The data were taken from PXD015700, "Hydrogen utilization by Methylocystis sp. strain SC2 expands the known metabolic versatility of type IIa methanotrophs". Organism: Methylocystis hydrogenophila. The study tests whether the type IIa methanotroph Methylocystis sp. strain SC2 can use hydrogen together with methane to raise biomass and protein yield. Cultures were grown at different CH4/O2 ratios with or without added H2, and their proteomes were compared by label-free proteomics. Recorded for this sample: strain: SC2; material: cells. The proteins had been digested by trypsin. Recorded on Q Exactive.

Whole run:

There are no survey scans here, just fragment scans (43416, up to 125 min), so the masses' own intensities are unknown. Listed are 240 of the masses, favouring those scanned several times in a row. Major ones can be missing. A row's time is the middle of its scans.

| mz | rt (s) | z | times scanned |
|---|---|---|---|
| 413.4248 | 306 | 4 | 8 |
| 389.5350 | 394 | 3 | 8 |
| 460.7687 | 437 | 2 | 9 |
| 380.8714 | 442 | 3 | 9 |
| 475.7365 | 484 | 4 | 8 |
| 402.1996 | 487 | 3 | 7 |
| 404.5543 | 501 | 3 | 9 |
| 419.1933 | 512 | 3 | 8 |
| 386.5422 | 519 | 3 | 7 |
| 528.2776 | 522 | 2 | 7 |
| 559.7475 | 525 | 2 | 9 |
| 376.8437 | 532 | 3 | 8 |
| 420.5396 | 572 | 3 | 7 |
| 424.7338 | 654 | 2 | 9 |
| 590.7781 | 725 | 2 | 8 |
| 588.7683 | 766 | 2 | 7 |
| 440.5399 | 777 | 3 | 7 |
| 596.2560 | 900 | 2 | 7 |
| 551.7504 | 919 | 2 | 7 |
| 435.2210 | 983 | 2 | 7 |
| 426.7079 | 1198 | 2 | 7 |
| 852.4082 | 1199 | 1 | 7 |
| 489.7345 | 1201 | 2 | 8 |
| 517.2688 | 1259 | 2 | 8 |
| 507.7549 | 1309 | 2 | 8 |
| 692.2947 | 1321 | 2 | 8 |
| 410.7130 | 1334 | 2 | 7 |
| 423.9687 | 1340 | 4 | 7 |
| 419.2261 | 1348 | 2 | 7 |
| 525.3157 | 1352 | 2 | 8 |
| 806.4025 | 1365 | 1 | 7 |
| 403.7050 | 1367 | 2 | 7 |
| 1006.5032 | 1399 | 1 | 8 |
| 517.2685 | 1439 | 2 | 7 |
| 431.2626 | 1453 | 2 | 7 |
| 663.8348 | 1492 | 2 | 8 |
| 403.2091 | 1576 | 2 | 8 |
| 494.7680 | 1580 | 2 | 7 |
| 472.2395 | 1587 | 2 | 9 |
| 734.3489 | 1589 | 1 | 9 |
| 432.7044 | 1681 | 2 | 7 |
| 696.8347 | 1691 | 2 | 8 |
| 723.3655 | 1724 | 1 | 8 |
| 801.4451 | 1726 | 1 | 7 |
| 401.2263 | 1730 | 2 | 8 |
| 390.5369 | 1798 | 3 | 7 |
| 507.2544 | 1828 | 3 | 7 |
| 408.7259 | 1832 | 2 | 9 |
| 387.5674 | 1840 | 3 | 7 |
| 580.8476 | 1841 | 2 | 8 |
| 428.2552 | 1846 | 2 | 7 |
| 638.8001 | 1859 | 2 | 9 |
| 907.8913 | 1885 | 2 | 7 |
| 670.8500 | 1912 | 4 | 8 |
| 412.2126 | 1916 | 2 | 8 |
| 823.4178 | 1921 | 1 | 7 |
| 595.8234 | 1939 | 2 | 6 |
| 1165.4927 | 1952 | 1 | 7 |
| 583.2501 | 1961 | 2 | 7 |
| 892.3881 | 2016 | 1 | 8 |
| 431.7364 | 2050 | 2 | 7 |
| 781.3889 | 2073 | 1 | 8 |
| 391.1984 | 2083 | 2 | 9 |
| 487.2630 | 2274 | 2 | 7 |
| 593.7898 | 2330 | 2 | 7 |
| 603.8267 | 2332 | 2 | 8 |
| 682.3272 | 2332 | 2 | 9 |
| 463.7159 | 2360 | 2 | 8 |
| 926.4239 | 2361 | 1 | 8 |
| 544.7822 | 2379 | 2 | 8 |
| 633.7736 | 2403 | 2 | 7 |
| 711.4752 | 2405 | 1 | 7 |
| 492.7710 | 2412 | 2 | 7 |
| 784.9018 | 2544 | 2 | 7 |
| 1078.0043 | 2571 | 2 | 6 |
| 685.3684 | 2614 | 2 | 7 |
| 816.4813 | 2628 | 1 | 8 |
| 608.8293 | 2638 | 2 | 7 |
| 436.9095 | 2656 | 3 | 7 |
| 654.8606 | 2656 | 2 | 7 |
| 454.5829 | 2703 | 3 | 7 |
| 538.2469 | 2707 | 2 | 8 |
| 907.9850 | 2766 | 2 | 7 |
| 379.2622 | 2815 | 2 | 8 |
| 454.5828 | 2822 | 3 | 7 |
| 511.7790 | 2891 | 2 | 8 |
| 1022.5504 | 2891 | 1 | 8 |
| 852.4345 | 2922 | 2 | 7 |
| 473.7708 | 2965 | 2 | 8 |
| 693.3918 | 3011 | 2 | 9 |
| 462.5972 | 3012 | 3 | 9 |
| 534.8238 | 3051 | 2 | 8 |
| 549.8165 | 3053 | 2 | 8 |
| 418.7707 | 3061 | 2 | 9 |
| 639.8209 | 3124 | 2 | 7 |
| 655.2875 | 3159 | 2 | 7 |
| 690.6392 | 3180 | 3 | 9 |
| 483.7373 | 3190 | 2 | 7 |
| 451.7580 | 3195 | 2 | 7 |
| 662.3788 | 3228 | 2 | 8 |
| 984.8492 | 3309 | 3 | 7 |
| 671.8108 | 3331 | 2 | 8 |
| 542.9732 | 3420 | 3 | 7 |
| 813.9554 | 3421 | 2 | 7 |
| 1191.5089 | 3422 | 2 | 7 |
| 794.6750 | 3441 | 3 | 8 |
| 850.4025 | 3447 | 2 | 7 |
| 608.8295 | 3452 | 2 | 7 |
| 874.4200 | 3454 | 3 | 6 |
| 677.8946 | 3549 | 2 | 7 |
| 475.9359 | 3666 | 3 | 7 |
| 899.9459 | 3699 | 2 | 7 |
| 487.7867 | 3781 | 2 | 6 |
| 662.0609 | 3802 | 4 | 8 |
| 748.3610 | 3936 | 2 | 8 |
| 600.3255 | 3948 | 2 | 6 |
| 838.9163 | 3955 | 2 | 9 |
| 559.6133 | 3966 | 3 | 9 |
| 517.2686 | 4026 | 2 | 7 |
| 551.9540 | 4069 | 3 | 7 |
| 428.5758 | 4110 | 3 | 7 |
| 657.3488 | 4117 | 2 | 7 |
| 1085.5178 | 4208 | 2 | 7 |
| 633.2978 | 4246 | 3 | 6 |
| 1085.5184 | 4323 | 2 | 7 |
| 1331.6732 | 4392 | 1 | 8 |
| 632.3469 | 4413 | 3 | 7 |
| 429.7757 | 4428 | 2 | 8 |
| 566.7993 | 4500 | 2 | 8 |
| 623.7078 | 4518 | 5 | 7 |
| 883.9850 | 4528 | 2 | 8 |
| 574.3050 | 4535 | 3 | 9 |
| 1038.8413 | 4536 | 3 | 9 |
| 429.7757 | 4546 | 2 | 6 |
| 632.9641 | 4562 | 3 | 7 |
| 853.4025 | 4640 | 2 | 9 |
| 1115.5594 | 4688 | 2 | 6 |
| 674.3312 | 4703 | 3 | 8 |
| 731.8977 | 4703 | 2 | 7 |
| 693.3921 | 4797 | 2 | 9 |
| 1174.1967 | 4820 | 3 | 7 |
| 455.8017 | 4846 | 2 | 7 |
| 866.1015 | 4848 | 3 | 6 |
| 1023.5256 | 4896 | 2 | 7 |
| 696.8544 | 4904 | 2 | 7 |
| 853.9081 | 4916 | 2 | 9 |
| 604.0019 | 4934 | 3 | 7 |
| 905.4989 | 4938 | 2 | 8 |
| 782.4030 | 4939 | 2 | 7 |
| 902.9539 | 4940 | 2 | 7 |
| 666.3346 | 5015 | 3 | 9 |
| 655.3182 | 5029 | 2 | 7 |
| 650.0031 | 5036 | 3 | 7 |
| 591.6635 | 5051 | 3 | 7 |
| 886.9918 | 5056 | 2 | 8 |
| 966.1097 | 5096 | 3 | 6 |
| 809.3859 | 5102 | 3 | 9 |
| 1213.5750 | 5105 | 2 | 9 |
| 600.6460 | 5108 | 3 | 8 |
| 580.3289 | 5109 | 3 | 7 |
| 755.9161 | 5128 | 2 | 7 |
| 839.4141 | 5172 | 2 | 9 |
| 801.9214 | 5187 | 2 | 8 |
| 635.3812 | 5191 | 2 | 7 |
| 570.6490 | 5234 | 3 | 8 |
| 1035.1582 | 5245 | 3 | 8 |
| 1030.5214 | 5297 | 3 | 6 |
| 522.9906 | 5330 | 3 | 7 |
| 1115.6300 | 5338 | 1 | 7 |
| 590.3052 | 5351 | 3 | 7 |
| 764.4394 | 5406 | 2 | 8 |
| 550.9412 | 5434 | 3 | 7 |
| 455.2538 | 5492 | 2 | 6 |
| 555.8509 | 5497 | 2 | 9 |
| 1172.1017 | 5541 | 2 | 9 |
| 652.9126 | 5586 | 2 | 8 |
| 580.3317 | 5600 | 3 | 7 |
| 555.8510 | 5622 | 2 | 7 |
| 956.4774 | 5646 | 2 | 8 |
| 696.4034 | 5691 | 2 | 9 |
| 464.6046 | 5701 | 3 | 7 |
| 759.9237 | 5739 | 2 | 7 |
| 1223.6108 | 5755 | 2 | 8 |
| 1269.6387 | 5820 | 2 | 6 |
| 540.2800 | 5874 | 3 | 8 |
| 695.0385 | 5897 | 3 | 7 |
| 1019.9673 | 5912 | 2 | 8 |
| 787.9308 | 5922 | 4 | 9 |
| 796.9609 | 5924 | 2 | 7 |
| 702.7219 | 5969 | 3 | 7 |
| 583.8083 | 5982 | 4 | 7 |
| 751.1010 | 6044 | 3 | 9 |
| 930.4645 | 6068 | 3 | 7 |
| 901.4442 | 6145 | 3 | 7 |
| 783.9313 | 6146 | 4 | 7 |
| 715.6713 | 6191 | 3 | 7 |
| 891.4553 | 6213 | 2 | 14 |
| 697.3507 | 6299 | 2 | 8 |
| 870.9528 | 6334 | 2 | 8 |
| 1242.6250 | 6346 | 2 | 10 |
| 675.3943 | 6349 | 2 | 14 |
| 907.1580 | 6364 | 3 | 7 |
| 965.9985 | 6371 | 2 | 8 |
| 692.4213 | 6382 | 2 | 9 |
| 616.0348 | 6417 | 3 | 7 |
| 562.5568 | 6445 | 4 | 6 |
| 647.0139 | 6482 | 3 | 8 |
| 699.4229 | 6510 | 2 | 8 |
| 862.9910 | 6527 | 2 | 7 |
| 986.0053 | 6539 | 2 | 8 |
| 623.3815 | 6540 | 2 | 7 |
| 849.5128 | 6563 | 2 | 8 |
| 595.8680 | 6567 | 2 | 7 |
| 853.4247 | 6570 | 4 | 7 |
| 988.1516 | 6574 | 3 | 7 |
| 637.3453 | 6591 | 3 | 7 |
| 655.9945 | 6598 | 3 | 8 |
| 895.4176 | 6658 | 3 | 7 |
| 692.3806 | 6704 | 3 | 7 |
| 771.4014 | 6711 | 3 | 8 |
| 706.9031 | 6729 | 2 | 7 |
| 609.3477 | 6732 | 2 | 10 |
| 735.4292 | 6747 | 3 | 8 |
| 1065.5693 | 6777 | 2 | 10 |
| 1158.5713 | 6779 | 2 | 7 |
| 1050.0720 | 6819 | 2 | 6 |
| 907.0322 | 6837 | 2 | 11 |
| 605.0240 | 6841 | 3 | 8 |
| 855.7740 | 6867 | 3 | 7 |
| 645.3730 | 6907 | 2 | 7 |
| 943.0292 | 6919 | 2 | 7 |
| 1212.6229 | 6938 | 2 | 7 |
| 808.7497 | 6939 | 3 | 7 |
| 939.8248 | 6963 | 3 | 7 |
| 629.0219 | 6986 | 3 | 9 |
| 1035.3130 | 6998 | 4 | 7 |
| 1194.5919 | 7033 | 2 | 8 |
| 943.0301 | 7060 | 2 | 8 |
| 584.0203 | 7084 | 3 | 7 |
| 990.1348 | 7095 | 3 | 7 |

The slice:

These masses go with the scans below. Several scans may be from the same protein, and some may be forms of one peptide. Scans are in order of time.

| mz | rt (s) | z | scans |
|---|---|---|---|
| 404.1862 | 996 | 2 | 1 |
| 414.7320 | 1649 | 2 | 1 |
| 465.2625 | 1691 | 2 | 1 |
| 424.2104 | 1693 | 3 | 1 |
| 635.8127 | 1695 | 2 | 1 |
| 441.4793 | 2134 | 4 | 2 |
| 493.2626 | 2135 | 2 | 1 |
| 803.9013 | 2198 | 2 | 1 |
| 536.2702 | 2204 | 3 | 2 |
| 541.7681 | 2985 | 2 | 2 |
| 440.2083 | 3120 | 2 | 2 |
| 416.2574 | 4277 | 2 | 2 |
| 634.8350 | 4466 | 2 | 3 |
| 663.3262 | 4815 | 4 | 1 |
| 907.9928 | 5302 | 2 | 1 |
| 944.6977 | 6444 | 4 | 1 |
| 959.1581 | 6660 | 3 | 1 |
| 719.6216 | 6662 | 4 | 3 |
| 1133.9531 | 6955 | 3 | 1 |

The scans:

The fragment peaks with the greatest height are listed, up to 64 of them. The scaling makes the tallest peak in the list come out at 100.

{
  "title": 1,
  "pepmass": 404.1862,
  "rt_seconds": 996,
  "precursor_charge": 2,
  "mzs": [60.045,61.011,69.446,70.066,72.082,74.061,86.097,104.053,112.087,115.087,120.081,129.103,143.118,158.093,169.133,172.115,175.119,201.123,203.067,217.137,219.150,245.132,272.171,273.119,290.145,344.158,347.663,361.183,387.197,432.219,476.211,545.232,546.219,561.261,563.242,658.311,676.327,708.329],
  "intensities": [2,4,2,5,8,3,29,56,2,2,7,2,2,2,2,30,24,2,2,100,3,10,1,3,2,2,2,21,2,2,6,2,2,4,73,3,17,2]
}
Candidate: MLSDADR - 99%
Source protein: NADH-quinone oxidoreductase subunit F (nuoF, A0ABX6EIA7, Methylocystis rosea)
Fragment ions: 175.12 is y1 +R | 290.15 is y2 +D | 361.18 is y3 +A | 476.21 is y4 +D | 563.24 is y5 +S | 676.33 is y6 +L | 245.13 is b2 +ML | 158.09 is y1-17 | 273.12 is y2-17 | 344.16 is y3-17 | 545.23 is y5-18 | 546.22 is y5-17 | 658.31 is y6-18 | 217.14 is a2 | 201.12 is int(LS) | 203.07 is int(SD) | 60.05 is imm S | 86.10 is imm L/I | 104.05 is imm M | 112.09 is imm R-17

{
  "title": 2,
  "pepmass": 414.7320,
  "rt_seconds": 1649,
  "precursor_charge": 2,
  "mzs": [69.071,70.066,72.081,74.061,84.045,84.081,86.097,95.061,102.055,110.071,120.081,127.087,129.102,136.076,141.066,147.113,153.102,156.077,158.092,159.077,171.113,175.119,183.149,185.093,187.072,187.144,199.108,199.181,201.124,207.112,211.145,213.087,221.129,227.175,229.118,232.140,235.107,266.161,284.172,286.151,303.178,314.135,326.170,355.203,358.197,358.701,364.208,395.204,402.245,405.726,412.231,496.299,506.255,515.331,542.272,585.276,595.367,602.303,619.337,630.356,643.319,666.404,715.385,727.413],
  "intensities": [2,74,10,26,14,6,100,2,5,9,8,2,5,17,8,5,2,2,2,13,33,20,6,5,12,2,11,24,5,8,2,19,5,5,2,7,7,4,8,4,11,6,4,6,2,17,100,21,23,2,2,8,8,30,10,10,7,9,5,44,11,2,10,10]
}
Candidate: TPDLVQR - 99%
Source protein: a variant or close relative of ABC transporter substrate-binding protein (F7D13_03930, A0ABX6EFQ4, Methylocystis rosea)
Fragment ions: 175.12 is y1 +R | 303.18 is y2 +Q | 402.25 is y3 +V | 515.33 is y4 +L | 630.36 is y5 +D | 727.41 is y6 +P | 364.21 is y6^2 | 199.11 is b2 +TP | 314.14 is b3 +D | 158.09 is y1-17 | 286.15 is y2-17 | 355.20 is y6-18^2 | 74.06 is a1 | 171.11 is a2 | 405.73 is p-18^2 | 185.09 is int(PD-28) | 201.12 is int(DL-28) | 213.09 is int(PD) | 229.12 is int(DL) | 326.17 is int(PDL) | 70.07 is imm P | 72.08 is imm V | 84.05 is imm Q-17 | 86.10 is imm L/I

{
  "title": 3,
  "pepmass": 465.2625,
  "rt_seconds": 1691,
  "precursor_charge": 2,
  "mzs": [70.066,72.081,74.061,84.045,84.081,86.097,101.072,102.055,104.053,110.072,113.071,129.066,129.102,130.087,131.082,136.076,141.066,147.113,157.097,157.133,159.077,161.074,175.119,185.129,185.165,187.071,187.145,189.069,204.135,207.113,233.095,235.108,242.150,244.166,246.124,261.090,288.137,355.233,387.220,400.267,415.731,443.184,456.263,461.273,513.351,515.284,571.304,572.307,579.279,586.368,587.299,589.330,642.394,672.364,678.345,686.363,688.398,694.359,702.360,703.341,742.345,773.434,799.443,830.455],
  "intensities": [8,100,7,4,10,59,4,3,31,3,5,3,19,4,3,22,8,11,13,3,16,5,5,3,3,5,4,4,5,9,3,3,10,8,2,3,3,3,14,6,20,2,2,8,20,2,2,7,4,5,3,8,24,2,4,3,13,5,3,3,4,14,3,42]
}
Candidate: VGMELRPK - 90%
Source protein: ABC transporter substrate-binding protein (F7D13_03930, A0ABX6EFQ4, Methylocystis rosea)
Fragment ions: 147.11 is y1 +K | 244.17 is y2 +P | 400.27 is y3 +R | 513.35 is y4 +L | 642.39 is y5 +E | 773.43 is y6 +M | 387.22 is y6^2 | 830.46 is y7 +G | 415.73 is y7^2 | 157.10 is b2 +VG | 288.14 is b3 +M | 686.36 is b6 +ELR | 130.09 is y1-17 | 129.10 is a2 | 456.26 is p-18^2 | 161.07 is int(GM-28) | 189.07 is int(GM) | 233.10 is int(ME-28) | 261.09 is int(ME) | 70.07 is imm P | 72.08 is imm V | 84.05 is imm E-18 | 84.08 is imm K-17 | 86.10 is imm L/I | 102.06 is imm E | 104.05 is imm M

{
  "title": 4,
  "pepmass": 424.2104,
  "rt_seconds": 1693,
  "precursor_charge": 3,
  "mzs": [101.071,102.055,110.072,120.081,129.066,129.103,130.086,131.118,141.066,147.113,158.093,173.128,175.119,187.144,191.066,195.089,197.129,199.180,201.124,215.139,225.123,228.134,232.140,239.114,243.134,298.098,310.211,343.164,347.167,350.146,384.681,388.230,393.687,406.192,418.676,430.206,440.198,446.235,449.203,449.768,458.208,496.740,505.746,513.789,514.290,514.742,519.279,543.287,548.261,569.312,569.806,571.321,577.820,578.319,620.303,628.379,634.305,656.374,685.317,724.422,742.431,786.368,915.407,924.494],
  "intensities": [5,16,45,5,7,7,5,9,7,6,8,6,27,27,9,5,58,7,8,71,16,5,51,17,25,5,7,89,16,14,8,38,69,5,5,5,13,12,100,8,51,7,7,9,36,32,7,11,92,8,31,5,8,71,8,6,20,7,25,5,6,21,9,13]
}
Candidate: ELIETHC[Carbamidomethyl]GGVR - 99%
Source protein: NADH-quinone oxidoreductase subunit F (nuoF, A0ABX6EIA7, Methylocystis rosea)
Fragment ions: 175.12 is y1 +R | 388.23 is y4 +GGV | 548.26 is y5 +C[Carbamidomethyl] | 685.32 is y6 +H | 343.16 is y6^2 | 786.37 is y7 +T | 393.69 is y7^2 | 915.41 is y8 +E | 458.21 is y8^2 | 243.13 is b2 +EL | 158.09 is y1-17 | 384.68 is y7-18^2 | 449.20 is y8-18^2 | 505.75 is y9-18^2 | 225.12 is b2-18 | 102.06 is a1 | 215.14 is a2 | 239.11 is int(TH) | 298.10 is int(HC[Carbamidomethyl]) | 110.07 is imm H

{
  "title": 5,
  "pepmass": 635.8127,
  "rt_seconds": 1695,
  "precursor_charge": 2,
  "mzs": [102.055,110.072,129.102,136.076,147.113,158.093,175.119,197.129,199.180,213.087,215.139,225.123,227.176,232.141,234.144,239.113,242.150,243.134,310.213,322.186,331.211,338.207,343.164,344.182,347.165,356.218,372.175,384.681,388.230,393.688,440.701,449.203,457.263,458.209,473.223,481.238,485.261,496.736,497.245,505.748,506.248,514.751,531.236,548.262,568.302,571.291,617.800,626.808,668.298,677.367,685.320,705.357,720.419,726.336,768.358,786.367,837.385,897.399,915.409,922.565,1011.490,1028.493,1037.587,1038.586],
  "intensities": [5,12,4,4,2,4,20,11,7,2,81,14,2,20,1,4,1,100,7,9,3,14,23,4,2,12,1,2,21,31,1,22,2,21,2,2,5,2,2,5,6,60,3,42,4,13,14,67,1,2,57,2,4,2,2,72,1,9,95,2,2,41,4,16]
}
Same neutral mass as scan 4, at another charge and at about the same time. Shared peaks include scan 4's y4, y5, y6, y6^2, y7, y7^2, y8 and y8^2.
Candidate: ELIETHC[Carbamidomethyl]GGVR - 99%
Source protein: NADH-quinone oxidoreductase subunit F (nuoF, A0ABX6EIA7, Methylocystis rosea)
Fragment ions: 175.12 is y1 +R | 331.21 is y3 +GV | 388.23 is y4 +G | 548.26 is y5 +C[Carbamidomethyl] | 685.32 is y6 +H | 343.16 is y6^2 | 786.37 is y7 +T | 393.69 is y7^2 | 915.41 is y8 +E | 458.21 is y8^2 | 1028.49 is y9 +I | 514.75 is y9^2 | 571.29 is y10^2 +L | 243.13 is b2 +EL | 356.22 is b3 +I | 485.26 is b4 +E | 158.09 is y1-17 | 531.24 is y5-17 | 668.30 is y6-17 | 768.36 is y7-18 | 384.68 is y7-18^2 | 897.40 is y8-18 | 449.20 is y8-18^2 | 505.75 is y9-18^2 | 225.12 is b2-18 | 338.21 is b3-18 | 568.30 is b5-18 | 705.36 is b6-18 | 102.06 is a1 | 215.14 is a2 | 457.26 is a4 | 626.81 is p-18^2 | 199.18 is int(LI-28) | 227.18 is int(LI) | 239.11 is int(TH) | 344.18 is int(IET) | 481.24 is int(IETH) | 110.07 is imm H | 506.25 is y9-18^2 M+1

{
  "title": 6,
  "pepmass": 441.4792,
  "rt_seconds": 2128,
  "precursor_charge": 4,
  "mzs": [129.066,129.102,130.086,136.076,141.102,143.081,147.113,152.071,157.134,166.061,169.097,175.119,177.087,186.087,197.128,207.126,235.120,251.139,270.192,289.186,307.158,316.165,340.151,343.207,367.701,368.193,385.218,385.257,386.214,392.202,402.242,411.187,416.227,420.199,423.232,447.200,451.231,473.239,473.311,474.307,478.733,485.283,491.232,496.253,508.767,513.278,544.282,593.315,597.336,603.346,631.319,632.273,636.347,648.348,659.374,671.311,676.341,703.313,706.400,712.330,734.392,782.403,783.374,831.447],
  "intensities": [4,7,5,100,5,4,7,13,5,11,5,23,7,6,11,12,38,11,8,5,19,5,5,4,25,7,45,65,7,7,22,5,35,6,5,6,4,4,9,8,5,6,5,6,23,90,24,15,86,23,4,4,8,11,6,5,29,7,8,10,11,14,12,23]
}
Candidate: RIDQYAANPHPDPIR - 99%
Source protein: NADH-quinone oxidoreductase subunit F (nuoF, A0ABX6EIA7, Methylocystis rosea)
Fragment ions: 175.12 is y1 +R | 385.26 is y3 +PI | 597.34 is y5 +PD | 734.39 is y6 +H | 367.70 is y6^2 | 831.45 is y7 +P | 416.23 is y7^2 | 508.77 is y9^2 +AN | 544.28 is y10^2 +A | 270.19 is b2 +RI | 385.22 is b3 +D | 513.28 is b4 +Q | 676.34 is b5 +Y | 368.19 is b3-17 | 496.25 is b4-17 | 485.28 is a4 | 648.35 is a5 | 143.08 is int(AA) | 186.09 is int(AN) | 235.12 is int(PH) | 420.20 is int(ANPH) | 447.20 is int(PHPD) | 136.08 is imm Y

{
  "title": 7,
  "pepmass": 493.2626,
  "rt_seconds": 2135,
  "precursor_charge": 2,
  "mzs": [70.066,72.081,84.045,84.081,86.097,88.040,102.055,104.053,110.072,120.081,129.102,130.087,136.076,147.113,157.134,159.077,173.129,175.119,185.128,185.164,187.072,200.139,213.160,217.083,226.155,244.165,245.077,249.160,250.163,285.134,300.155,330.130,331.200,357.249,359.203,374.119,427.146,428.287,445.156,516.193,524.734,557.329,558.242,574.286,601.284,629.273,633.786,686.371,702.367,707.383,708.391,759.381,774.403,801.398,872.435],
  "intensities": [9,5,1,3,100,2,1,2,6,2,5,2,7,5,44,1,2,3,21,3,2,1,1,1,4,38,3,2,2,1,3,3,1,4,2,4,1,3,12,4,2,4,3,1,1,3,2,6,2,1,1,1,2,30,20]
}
Candidate: LADEEALPK - 99%
Source protein: DUF934 domain-containing protein (F7D13_14210, A0ABX6ENW2, Methylocystis rosea)
Fragment ions: 147.11 is y1 +K | 244.17 is y2 +P | 357.25 is y3 +L | 428.29 is y4 +A | 557.33 is y5 +E | 686.37 is y6 +E | 801.40 is y7 +D | 872.44 is y8 +A | 185.13 is b2 +LA | 300.16 is b3 +D | 558.24 is b5 +EE | 629.27 is b6 +A | 129.10 is y1-18 | 130.09 is y1-17 | 226.16 is y2-18 | 157.13 is a2 | 601.28 is a6 | 159.08 is int(AD-28) | 187.07 is int(AD) | 217.08 is int(DE-28) | 245.08 is int(DE) | 330.13 is int(EEA) | 374.12 is int(DEE) | 445.16 is int(ADEE) | 70.07 is imm P | 84.05 is imm E-18 | 84.08 is imm K-17 | 86.10 is imm L/I | 88.04 is imm D | 102.06 is imm E

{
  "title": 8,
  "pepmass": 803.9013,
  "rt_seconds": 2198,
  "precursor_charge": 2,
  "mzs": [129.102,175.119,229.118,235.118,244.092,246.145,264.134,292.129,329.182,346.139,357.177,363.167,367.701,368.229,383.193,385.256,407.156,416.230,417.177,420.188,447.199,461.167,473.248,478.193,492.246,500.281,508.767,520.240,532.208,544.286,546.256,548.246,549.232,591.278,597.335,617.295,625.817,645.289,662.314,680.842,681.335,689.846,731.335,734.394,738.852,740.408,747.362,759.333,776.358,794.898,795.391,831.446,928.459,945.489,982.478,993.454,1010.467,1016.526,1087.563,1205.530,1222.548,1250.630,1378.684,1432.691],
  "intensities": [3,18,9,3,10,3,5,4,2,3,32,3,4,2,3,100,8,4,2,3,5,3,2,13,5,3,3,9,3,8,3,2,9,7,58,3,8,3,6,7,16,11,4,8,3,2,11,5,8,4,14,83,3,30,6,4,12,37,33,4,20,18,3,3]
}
Against scan 6, this peptide measures about 156.10 Da lighter. Recurring here: scan 6's y1, y3, y5, y6, y7, y7^2, y9^2 and y10^2. Moved by the same mass: that scan's b3 to 229.12 (b2 here), b4 to 357.18 (b3 here), b5 to 520.24 (b4 here).
Candidate: IDQYAANPHPDPIR - 99%
Source protein: NADH-quinone oxidoreductase subunit F (nuoF, A0ABX6EIA7, Methylocystis rosea)
Fragment ions: 175.12 is y1 +R | 385.26 is y3 +PI | 500.28 is y4 +D | 597.34 is y5 +P | 734.39 is y6 +H | 831.45 is y7 +P | 416.23 is y7^2 | 945.49 is y8 +N | 473.25 is y8^2 | 1016.53 is y9 +A | 508.77 is y9^2 | 1087.56 is y10 +A | 544.29 is y10^2 | 1250.63 is y11 +Y | 625.82 is y11^2 | 1378.68 is y12 +Q | 689.85 is y12^2 | 747.36 is y13^2 +D | 229.12 is b2 +ID | 357.18 is b3 +Q | 520.24 is b4 +Y | 591.28 is b5 +A | 662.31 is b6 +A | 776.36 is b7 +N | 1010.47 is b9 +PH | 1222.55 is b11 +PD | 1432.69 is b13 +PI | 368.23 is y3-17 | 928.46 is y8-17 | 680.84 is y12-18^2 | 681.34 is y12-17^2 | 738.85 is y13-17^2 | 645.29 is b6-17 | 759.33 is b7-17 | 1205.53 is b11-17 | 329.18 is a3 | 492.25 is a4 | 982.48 is a9 | 794.90 is p-18^2 | 795.39 is p-17^2 | 235.12 is int(PH) | 244.09 is int(DQ) | 264.13 is int(QY-28) | 292.13 is int(QY) | 363.17 is int(QYA) | 407.16 is int(DQY) | 420.19 is int(YAAN) | 447.20 is int(PHPD) | 478.19 is int(DQYA)

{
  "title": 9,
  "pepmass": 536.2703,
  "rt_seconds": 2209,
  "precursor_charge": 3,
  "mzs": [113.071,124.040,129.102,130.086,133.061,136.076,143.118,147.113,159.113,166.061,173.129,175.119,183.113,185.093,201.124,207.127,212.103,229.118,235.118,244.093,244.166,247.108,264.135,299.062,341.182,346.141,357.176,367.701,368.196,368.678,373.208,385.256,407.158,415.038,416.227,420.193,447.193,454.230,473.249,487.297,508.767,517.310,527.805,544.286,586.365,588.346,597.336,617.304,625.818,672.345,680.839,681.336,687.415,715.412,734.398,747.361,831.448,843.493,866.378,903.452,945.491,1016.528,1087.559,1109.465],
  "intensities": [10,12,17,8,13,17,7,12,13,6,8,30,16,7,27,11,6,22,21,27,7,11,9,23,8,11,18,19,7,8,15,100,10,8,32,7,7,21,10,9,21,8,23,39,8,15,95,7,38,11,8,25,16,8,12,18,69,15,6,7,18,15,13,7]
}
The same neutral mass as scan 8, in a different charge state and at about the same time. Recurring here: that scan's y8, y8^2, y9, y9^2, y10, y10^2, y11^2 and y13^2.
Candidate: IDQYAANPHPDPIR - 99%
Source protein: NADH-quinone oxidoreductase subunit F (nuoF, A0ABX6EIA7, Methylocystis rosea)
Fragment ions: 175.12 is y1 +R | 385.26 is y3 +PI | 597.34 is y5 +PD | 734.40 is y6 +H | 367.70 is y6^2 | 831.45 is y7 +P | 416.23 is y7^2 | 945.49 is y8 +N | 473.25 is y8^2 | 1016.53 is y9 +A | 508.77 is y9^2 | 1087.56 is y10 +A | 544.29 is y10^2 | 625.82 is y11^2 +Y | 747.36 is y13^2 +DQ | 229.12 is b2 +ID | 357.18 is b3 +Q | 617.30 is y11-17^2 | 680.84 is y12-18^2 | 681.34 is y12-17^2 | 201.12 is a2 | 212.10 is int(NP) | 235.12 is int(PH) | 244.09 is int(DQ) | 407.16 is int(DQY) | 136.08 is imm Y

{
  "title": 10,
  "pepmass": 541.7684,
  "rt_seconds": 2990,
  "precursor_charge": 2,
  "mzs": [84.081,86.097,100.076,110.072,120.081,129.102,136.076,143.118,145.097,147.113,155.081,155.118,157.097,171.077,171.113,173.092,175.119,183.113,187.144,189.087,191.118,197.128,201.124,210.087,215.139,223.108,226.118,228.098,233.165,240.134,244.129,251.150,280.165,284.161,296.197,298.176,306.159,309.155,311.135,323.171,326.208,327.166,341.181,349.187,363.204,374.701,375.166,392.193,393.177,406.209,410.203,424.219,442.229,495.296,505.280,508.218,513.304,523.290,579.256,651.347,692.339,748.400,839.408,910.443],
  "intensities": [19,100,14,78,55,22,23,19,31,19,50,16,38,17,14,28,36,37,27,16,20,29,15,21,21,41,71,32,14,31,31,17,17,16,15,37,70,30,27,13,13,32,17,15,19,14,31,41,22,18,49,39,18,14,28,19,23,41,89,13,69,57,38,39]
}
Candidate: ATAFIASDMR - 99%
Source protein: ABC transporter substrate-binding protein (F7D13_03930, A0ABX6EFQ4, Methylocystis rosea)
Fragment ions: 175.12 is y1 +R | 306.16 is y2 +M | 508.22 is y4 +SD | 579.26 is y5 +A | 692.34 is y6 +I | 839.41 is y7 +F | 910.44 is y8 +A | 173.09 is b2 +AT | 244.13 is b3 +A | 155.08 is b2-18 | 226.12 is b3-18 | 145.10 is a2 | 86.10 is imm L/I | 120.08 is imm F

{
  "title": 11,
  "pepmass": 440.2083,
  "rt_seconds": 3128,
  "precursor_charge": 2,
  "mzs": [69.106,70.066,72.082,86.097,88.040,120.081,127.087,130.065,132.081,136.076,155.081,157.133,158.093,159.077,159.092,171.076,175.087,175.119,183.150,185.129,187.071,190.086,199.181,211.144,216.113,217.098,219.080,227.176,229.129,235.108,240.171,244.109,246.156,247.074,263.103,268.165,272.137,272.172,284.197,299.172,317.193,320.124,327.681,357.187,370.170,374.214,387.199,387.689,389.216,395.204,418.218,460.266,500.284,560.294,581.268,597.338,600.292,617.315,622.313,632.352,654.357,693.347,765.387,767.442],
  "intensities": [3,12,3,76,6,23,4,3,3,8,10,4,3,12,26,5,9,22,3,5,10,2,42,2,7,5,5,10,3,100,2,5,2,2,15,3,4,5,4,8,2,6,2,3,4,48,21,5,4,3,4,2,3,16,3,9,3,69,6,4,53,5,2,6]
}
Candidate: no peptide assigned
Several fragments fit a peptide of similar m/z: LLGPIPDR (2+), giving 175.12 is y1 | 227.18 is b2 | 284.20 is b3 | 387.20 is y3 | 500.28 is y4 | 597.34 is y5 | 654.36 is y6 | 767.44 is y7

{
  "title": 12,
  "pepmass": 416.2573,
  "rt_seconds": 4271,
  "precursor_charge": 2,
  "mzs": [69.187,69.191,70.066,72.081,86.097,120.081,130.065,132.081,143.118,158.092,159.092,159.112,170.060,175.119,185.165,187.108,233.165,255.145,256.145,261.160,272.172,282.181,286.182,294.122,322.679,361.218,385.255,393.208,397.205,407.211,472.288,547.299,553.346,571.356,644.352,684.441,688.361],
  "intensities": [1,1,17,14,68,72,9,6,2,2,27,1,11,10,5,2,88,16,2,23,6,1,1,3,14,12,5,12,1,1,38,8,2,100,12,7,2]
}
Candidate: FIVSLPR - 99%
Source protein: DUF934 domain-containing protein (F7D13_14210, A0ABX6ENW2, Methylocystis rosea)
Fragment ions: 175.12 is y1 +R | 272.17 is y2 +P | 385.26 is y3 +L | 472.29 is y4 +S | 571.36 is y5 +V | 286.18 is y5^2 | 684.44 is y6 +I | 261.16 is b2 +FI | 158.09 is y1-17 | 255.15 is y2-17 | 553.35 is y5-18 | 233.17 is a2 | 159.11 is int(VS-28) | 187.11 is int(VS) | 70.07 is imm P | 72.08 is imm V | 86.10 is imm L/I | 120.08 is imm F

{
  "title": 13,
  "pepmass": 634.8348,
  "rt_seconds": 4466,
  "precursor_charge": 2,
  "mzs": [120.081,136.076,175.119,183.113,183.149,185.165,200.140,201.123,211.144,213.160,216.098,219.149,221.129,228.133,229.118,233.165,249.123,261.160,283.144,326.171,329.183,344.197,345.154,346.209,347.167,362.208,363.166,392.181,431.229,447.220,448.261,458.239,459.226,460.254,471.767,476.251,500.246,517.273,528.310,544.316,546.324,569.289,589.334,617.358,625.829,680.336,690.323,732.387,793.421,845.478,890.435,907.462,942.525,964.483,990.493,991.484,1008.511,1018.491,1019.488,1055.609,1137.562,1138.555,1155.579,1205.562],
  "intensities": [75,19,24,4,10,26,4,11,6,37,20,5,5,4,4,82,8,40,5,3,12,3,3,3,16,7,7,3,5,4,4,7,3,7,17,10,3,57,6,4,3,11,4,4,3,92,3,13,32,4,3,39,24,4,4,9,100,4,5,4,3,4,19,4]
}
Candidate: IFTNLYGLGDR - 75%; else IFTNLYGIGDR - 20%
Source protein: NADH-quinone oxidoreductase subunit F (nuoF, A0ABX6EIA7, Methylocystis rosea)
Fragment ions (top candidate): 175.12 is y1 +R | 347.17 is y3 +GD | 460.25 is y4 +L | 517.27 is y5 +G | 680.34 is y6 +Y | 793.42 is y7 +L | 907.46 is y8 +N | 1008.51 is y9 +T | 1155.58 is y10 +F | 261.16 is b2 +IF | 362.21 is b3 +T | 476.25 is b4 +N | 589.33 is b5 +L | 500.25 is y5-17 | 890.44 is y8-17 | 990.49 is y9-18 | 991.48 is y9-17 | 1137.56 is y10-18 | 1138.56 is y10-17 | 569.29 is y10-18^2 | 344.20 is b3-18 | 458.24 is b4-18 | 459.23 is b4-17 | 233.17 is a2 | 625.83 is p-18^2 | 200.14 is int(NL-28) | 216.10 is int(TN) | 221.13 is int(FT-28) | 228.13 is int(NL) | 249.12 is int(FT) | 329.18 is int(TNL) | 345.15 is int(FTN-18) | 363.17 is int(FTN) | 120.08 is imm F | 136.08 is imm Y

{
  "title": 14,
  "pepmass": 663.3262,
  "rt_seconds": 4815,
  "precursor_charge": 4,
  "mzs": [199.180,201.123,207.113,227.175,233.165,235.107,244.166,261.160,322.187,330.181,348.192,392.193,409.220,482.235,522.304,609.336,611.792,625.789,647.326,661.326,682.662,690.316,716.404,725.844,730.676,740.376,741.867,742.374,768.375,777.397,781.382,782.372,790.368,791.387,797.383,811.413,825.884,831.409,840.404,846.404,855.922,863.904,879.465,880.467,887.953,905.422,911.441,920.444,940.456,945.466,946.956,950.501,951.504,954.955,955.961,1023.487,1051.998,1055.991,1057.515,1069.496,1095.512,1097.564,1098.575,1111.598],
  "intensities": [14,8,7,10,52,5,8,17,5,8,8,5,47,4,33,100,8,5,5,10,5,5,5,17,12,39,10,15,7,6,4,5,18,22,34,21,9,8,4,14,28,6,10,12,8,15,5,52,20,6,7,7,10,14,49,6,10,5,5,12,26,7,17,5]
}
Candidate: LFSISGHVNRPC[Carbamidomethyl]NVEEAMSISFR - 99%
Source protein: NADH-quinone oxidoreductase subunit F (nuoF, A0ABX6EIA7, Methylocystis rosea)
Fragment ions: 322.19 is y2 +FR | 409.22 is y3 +S | 522.30 is y4 +I | 609.34 is y5 +S | 740.38 is y6 +M | 811.41 is y7 +A | 940.46 is y8 +E | 1069.50 is y9 +E | 905.42 is y15^2 | 954.96 is y16^2 +V | 1023.49 is y17^2 +H | 682.66 is y17^3 | 1052.00 is y18^2 +G | 1095.51 is y19^2 +S | 730.68 is y19^3 | 768.38 is y20^3 +I | 797.38 is y21^3 +S | 846.40 is y22^3 +F | 261.16 is b2 +LF | 348.19 is b3 +S | 1111.60 is b10 | 741.87 is b13^2 +PC[Carbamidomethyl]N | 855.92 is b15^2 +VE | 920.44 is b16^2 +E | 955.96 is b17^2 +A | 392.19 is y3-17 | 330.18 is b3-18 | 911.44 is b16-18^2 | 946.96 is b17-18^2 | 1055.99 is b19-18^2 | 233.17 is a2 | 201.12 is int(SI) | 207.11 is int(FS-28) | 235.11 is int(FS) | 742.37 is b13^2 M+1

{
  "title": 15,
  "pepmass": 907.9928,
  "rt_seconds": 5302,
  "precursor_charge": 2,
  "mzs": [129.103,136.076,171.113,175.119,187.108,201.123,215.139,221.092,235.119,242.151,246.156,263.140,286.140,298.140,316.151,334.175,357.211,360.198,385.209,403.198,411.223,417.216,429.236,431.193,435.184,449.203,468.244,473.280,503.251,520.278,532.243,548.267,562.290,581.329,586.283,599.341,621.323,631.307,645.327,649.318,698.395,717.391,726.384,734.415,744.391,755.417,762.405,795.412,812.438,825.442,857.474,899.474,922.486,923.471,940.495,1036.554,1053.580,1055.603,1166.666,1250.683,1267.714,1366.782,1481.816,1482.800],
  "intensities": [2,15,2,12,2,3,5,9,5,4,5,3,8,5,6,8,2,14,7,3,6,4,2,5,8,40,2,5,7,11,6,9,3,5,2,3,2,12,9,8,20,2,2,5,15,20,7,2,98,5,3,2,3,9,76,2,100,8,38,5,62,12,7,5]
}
Candidate: YGLDVTLLQGGPQLNAR - 99%
Source protein: ABC transporter substrate-binding protein (F7D13_03930, A0ABX6EFQ4, Methylocystis rosea)
Fragment ions: 175.12 is y1 +R | 246.16 is y2 +A | 360.20 is y3 +N | 473.28 is y4 +L | 698.40 is y6 +PQ | 755.42 is y7 +G | 812.44 is y8 +G | 940.50 is y9 +Q | 1053.58 is y10 +L | 1166.67 is y11 +L | 1267.71 is y12 +T | 1366.78 is y13 +V | 1481.82 is y14 +D | 221.09 is b2 +YG | 334.18 is b3 +L | 449.20 is b4 +D | 548.27 is b5 +V | 649.32 is b6 +T | 762.41 is b7 +L | 795.41 is y8-17 | 923.47 is y9-17 | 1036.55 is y10-17 | 1250.68 is y12-17 | 431.19 is b4-18 | 631.31 is b6-18 | 744.39 is b7-18 | 857.47 is b8-18 | 520.28 is a5 | 621.32 is a6 | 899.47 is p-17^2 | 171.11 is int(GL) | 201.12 is int(VT) | 215.14 is int(TL) | 242.15 is int(LQ) | 286.14 is int(GLD) | 298.14 is int(DVT-18) | 316.15 is int(DVT) | 385.21 is int(GLDV) | 429.24 is int(LDVT) | 136.08 is imm Y

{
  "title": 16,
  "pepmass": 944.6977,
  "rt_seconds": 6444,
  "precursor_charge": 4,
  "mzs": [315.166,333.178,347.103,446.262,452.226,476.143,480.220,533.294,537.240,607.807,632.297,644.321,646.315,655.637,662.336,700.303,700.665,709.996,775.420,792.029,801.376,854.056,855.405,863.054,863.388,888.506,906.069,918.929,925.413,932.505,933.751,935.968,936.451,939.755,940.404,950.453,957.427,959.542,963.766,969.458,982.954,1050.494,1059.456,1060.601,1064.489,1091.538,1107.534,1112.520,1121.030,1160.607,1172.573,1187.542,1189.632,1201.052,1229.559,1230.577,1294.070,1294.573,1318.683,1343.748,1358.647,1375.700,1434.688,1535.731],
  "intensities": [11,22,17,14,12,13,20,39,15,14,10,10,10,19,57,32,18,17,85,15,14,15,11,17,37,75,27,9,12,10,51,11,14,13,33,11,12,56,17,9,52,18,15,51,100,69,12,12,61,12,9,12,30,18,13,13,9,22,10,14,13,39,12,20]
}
Candidate: no reliable match

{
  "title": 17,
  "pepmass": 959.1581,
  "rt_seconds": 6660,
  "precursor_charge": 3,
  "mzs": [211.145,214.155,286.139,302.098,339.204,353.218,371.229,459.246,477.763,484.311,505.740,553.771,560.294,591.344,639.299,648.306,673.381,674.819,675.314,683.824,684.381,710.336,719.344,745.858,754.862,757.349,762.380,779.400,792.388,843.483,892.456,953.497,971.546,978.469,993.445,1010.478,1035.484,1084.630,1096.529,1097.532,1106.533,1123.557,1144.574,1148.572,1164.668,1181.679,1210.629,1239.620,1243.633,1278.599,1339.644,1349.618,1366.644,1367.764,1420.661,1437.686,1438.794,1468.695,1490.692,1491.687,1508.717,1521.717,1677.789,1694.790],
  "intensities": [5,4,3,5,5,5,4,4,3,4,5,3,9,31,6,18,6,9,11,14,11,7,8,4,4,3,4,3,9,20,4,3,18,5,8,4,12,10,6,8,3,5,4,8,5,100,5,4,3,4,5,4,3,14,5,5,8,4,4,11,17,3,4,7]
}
Candidate: QIEGHTIC[Carbamidomethyl]ALGDAAAWPIQGLITHFR - 99%
Source protein: NADH-quinone oxidoreductase subunit F (nuoF, A0ABX6EIA7, Methylocystis rosea)
Fragment ions: 459.25 is y3 +HFR | 560.29 is y4 +T | 673.38 is y5 +I | 843.48 is y7 +GL | 971.55 is y8 +Q | 1084.63 is y9 +I | 1181.68 is y10 +P | 591.34 is y10^2 | 1367.76 is y11 +W | 684.38 is y11^2 | 1438.79 is y12 +A | 779.40 is b7 | 1010.48 is b9 +C[Carbamidomethyl]A | 505.74 is b9^2 | 1123.56 is b10 +L | 648.31 is b12^2 +GD | 1366.64 is b13 +A | 683.82 is b13^2 | 1437.69 is b14 +A | 719.34 is b14^2 | 1508.72 is b15 +A | 754.86 is b15^2 | 1694.79 is b16 +W | 477.76 is y8-17^2 | 762.38 is b7-17 | 993.45 is b9-17 | 1106.53 is b10-17 | 553.77 is b10-17^2 | 639.30 is b12-18^2 | 1349.62 is b13-17 | 674.82 is b13-18^2 | 675.31 is b13-17^2 | 1420.66 is b14-17 | 710.34 is b14-18^2 | 1491.69 is b15-17 | 745.86 is b15-18^2 | 214.16 is a2 | 211.15 is int(PI) | 286.14 is int(LGD) | 339.20 is int(PIQ)

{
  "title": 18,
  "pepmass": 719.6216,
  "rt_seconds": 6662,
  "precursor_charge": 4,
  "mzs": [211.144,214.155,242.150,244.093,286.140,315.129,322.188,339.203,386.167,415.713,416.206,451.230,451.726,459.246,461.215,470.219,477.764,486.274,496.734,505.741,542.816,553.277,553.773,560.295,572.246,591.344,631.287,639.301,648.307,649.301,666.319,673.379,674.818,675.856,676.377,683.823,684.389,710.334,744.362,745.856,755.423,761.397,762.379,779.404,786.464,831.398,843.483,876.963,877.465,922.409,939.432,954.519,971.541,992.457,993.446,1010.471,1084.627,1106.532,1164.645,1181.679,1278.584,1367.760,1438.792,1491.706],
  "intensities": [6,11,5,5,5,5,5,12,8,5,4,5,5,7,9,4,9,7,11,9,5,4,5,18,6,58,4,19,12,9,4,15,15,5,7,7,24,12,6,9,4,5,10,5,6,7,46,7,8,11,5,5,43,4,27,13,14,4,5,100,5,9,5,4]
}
The same neutral mass as scan 17, at another charge and at about the same time. Shared peaks include scan 17's y7, y8, y9, y10, y10^2, y11, y11^2 and y12.
Candidate: QIEGHTIC[Carbamidomethyl]ALGDAAAWPIQGLITHFR - 99%
Source protein: NADH-quinone oxidoreductase subunit F (nuoF, A0ABX6EIA7, Methylocystis rosea)
Fragment ions: 322.19 is y2 +FR | 459.25 is y3 +H | 560.30 is y4 +T | 673.38 is y5 +I | 786.46 is y6 +L | 843.48 is y7 +G | 971.54 is y8 +Q | 486.27 is y8^2 | 1084.63 is y9 +I | 542.82 is y9^2 | 1181.68 is y10 +P | 591.34 is y10^2 | 1367.76 is y11 +W | 684.39 is y11^2 | 1438.79 is y12 +A | 755.42 is y13^2 +A | 876.96 is y16^2 +GDA | 242.15 is b2 +QI | 666.32 is b6 | 779.40 is b7 +I | 939.43 is b8 +C[Carbamidomethyl] | 470.22 is b8^2 | 1010.47 is b9 +A | 505.74 is b9^2 | 648.31 is b12^2 +LGD | 683.82 is b13^2 +A | 954.52 is y8-17 | 477.76 is y8-17^2 | 1164.65 is y10-17 | 649.30 is b6-17 | 761.40 is b7-18 | 762.38 is b7-17 | 922.41 is b8-17 | 461.22 is b8-18^2 | 992.46 is b9-18 | 993.45 is b9-17 | 496.73 is b9-18^2 | 1106.53 is b10-17 | 553.28 is b10-18^2 | 553.77 is b10-17^2 | 1278.58 is b12-17 | 639.30 is b12-18^2 | 674.82 is b13-18^2 | 710.33 is b14-18^2 | 745.86 is b15-18^2 | 214.16 is a2 | 211.14 is int(PI) | 244.09 is int(GDA) | 286.14 is int(LGD) | 315.13 is int(GDAA) | 339.20 is int(PIQ) | 877.47 is y16^2 M+1

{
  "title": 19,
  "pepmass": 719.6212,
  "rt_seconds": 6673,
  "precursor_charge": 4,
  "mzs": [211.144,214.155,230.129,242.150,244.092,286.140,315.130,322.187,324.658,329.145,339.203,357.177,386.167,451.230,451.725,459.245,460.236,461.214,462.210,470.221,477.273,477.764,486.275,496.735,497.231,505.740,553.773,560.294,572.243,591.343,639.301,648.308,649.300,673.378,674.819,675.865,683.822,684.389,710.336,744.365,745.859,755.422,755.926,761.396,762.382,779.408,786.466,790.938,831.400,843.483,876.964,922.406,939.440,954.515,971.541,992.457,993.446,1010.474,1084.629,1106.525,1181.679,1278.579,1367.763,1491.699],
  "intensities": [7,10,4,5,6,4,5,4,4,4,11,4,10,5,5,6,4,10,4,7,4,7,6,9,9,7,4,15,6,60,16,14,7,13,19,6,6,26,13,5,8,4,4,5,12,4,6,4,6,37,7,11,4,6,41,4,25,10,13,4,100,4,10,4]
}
The same precursor as scan 18 and at about the same time. The peaks in common include scan 18's y8^2, y9, y10, y10^2, y11, y11^2, y13^2 and y16^2.
Candidate: QIEGHTIC[Carbamidomethyl]ALGDAAAWPIQGLITHFR - 99%
Source protein: NADH-quinone oxidoreductase subunit F (nuoF, A0ABX6EIA7, Methylocystis rosea)
Fragment ions: 322.19 is y2 +FR | 459.25 is y3 +H | 230.13 is y3^2 | 560.29 is y4 +T | 673.38 is y5 +I | 786.47 is y6 +L | 843.48 is y7 +G | 971.54 is y8 +Q | 486.28 is y8^2 | 1084.63 is y9 +I | 1181.68 is y10 +P | 591.34 is y10^2 | 1367.76 is y11 +W | 684.39 is y11^2 | 755.42 is y13^2 +AA | 790.94 is y14^2 +A | 876.96 is y16^2 +GD | 242.15 is b2 +QI | 779.41 is b7 | 939.44 is b8 +C[Carbamidomethyl] | 470.22 is b8^2 | 1010.47 is b9 +A | 505.74 is b9^2 | 648.31 is b12^2 +LGD | 683.82 is b13^2 +A | 954.52 is y8-17 | 477.27 is y8-18^2 | 477.76 is y8-17^2 | 675.87 is y11-17^2 | 649.30 is b6-17 | 324.66 is b6-18^2 | 761.40 is b7-18 | 762.38 is b7-17 | 922.41 is b8-17 | 461.21 is b8-18^2 | 992.46 is b9-18 | 993.45 is b9-17 | 496.74 is b9-18^2 | 497.23 is b9-17^2 | 1106.53 is b10-17 | 553.77 is b10-17^2 | 1278.58 is b12-17 | 639.30 is b12-18^2 | 674.82 is b13-18^2 | 710.34 is b14-18^2 | 1491.70 is b15-17 | 745.86 is b15-18^2 | 214.16 is a2 | 211.14 is int(PI) | 244.09 is int(GDA) | 286.14 is int(LGD) | 315.13 is int(GDAA) | 329.15 is int(DAAA) | 339.20 is int(PIQ) | 357.18 is int(ALGD) | 755.93 is y13^2 M+1

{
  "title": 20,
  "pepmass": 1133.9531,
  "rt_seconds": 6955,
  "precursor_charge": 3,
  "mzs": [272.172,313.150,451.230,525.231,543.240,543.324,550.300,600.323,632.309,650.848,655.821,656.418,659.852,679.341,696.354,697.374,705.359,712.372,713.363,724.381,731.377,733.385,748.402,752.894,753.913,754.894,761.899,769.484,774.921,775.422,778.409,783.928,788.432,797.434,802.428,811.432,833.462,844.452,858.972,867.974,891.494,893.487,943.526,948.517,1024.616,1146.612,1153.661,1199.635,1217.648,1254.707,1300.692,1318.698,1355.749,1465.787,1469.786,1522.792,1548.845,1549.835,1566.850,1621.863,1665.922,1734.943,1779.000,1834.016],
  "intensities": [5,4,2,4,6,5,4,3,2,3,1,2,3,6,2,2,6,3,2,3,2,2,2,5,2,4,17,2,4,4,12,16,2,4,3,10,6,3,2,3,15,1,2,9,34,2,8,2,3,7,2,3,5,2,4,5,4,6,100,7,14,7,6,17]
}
Candidate: unknown

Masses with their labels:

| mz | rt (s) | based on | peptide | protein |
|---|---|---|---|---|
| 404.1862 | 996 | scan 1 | MLSDADR | nuoF |
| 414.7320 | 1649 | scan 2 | TPDLVQR | a variant or close relative of ABC transporter substrate-binding protein (A0ABX6EFQ4) |
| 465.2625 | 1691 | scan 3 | VGMELRPK | ABC transporter substrate-binding protein (A0ABX6EFQ4) |
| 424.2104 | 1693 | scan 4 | ELIETHC[Carbamidomethyl]GGVR | nuoF |
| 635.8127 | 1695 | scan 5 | ELIETHC[Carbamidomethyl]GGVR | nuoF |
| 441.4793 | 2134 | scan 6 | RIDQYAANPHPDPIR | nuoF |
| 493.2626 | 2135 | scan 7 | LADEEALPK | DUF934 domain-containing protein (A0ABX6ENW2) |
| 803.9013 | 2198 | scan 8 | IDQYAANPHPDPIR | nuoF |
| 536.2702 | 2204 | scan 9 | IDQYAANPHPDPIR | nuoF |
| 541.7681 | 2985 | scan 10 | ATAFIASDMR | ABC transporter substrate-binding protein (A0ABX6EFQ4) |
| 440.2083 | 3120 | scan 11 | not assigned | - |
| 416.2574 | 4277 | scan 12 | FIVSLPR | DUF934 domain-containing protein (A0ABX6ENW2) |
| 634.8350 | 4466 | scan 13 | IFTNLYGLGDR (I or L uncertain) | nuoF |
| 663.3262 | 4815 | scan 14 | LFSISGHVNRPC[Carbamidomethyl]NVEEAMSISFR | nuoF |
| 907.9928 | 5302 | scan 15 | YGLDVTLLQGGPQLNAR | ABC transporter substrate-binding protein (A0ABX6EFQ4) |
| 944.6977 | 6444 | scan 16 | not assigned | - |
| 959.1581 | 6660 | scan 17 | QIEGHTIC[Carbamidomethyl]ALGDAAAWPIQGLITHFR | nuoF |
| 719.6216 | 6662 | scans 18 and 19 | QIEGHTIC[Carbamidomethyl]ALGDAAAWPIQGLITHFR | nuoF |
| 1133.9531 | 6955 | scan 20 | not assigned | - |

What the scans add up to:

- Scans 1, 4, 5, 6, 8, 9, 13, 14, 17, 18 and 19: 7 peptides of NADH-quinone oxidoreductase subunit F (nuoF, A0ABX6EIA7, Methylocystis rosea). These scans cover residues 1-18, 242-275, 385-410 and 416-430 of its 434 residues.
- Scans 2, 3, 10 and 15: 4 peptides of ABC transporter substrate-binding protein (F7D13_03930, A0ABX6EFQ4, Methylocystis rosea) or of its close relatives.
- Scans 7 and 12: 2 peptides of DUF934 domain-containing protein (F7D13_14210, A0ABX6ENW2, Methylocystis rosea). These scans cover residues 17-25 and 29-35 of its 168 residues.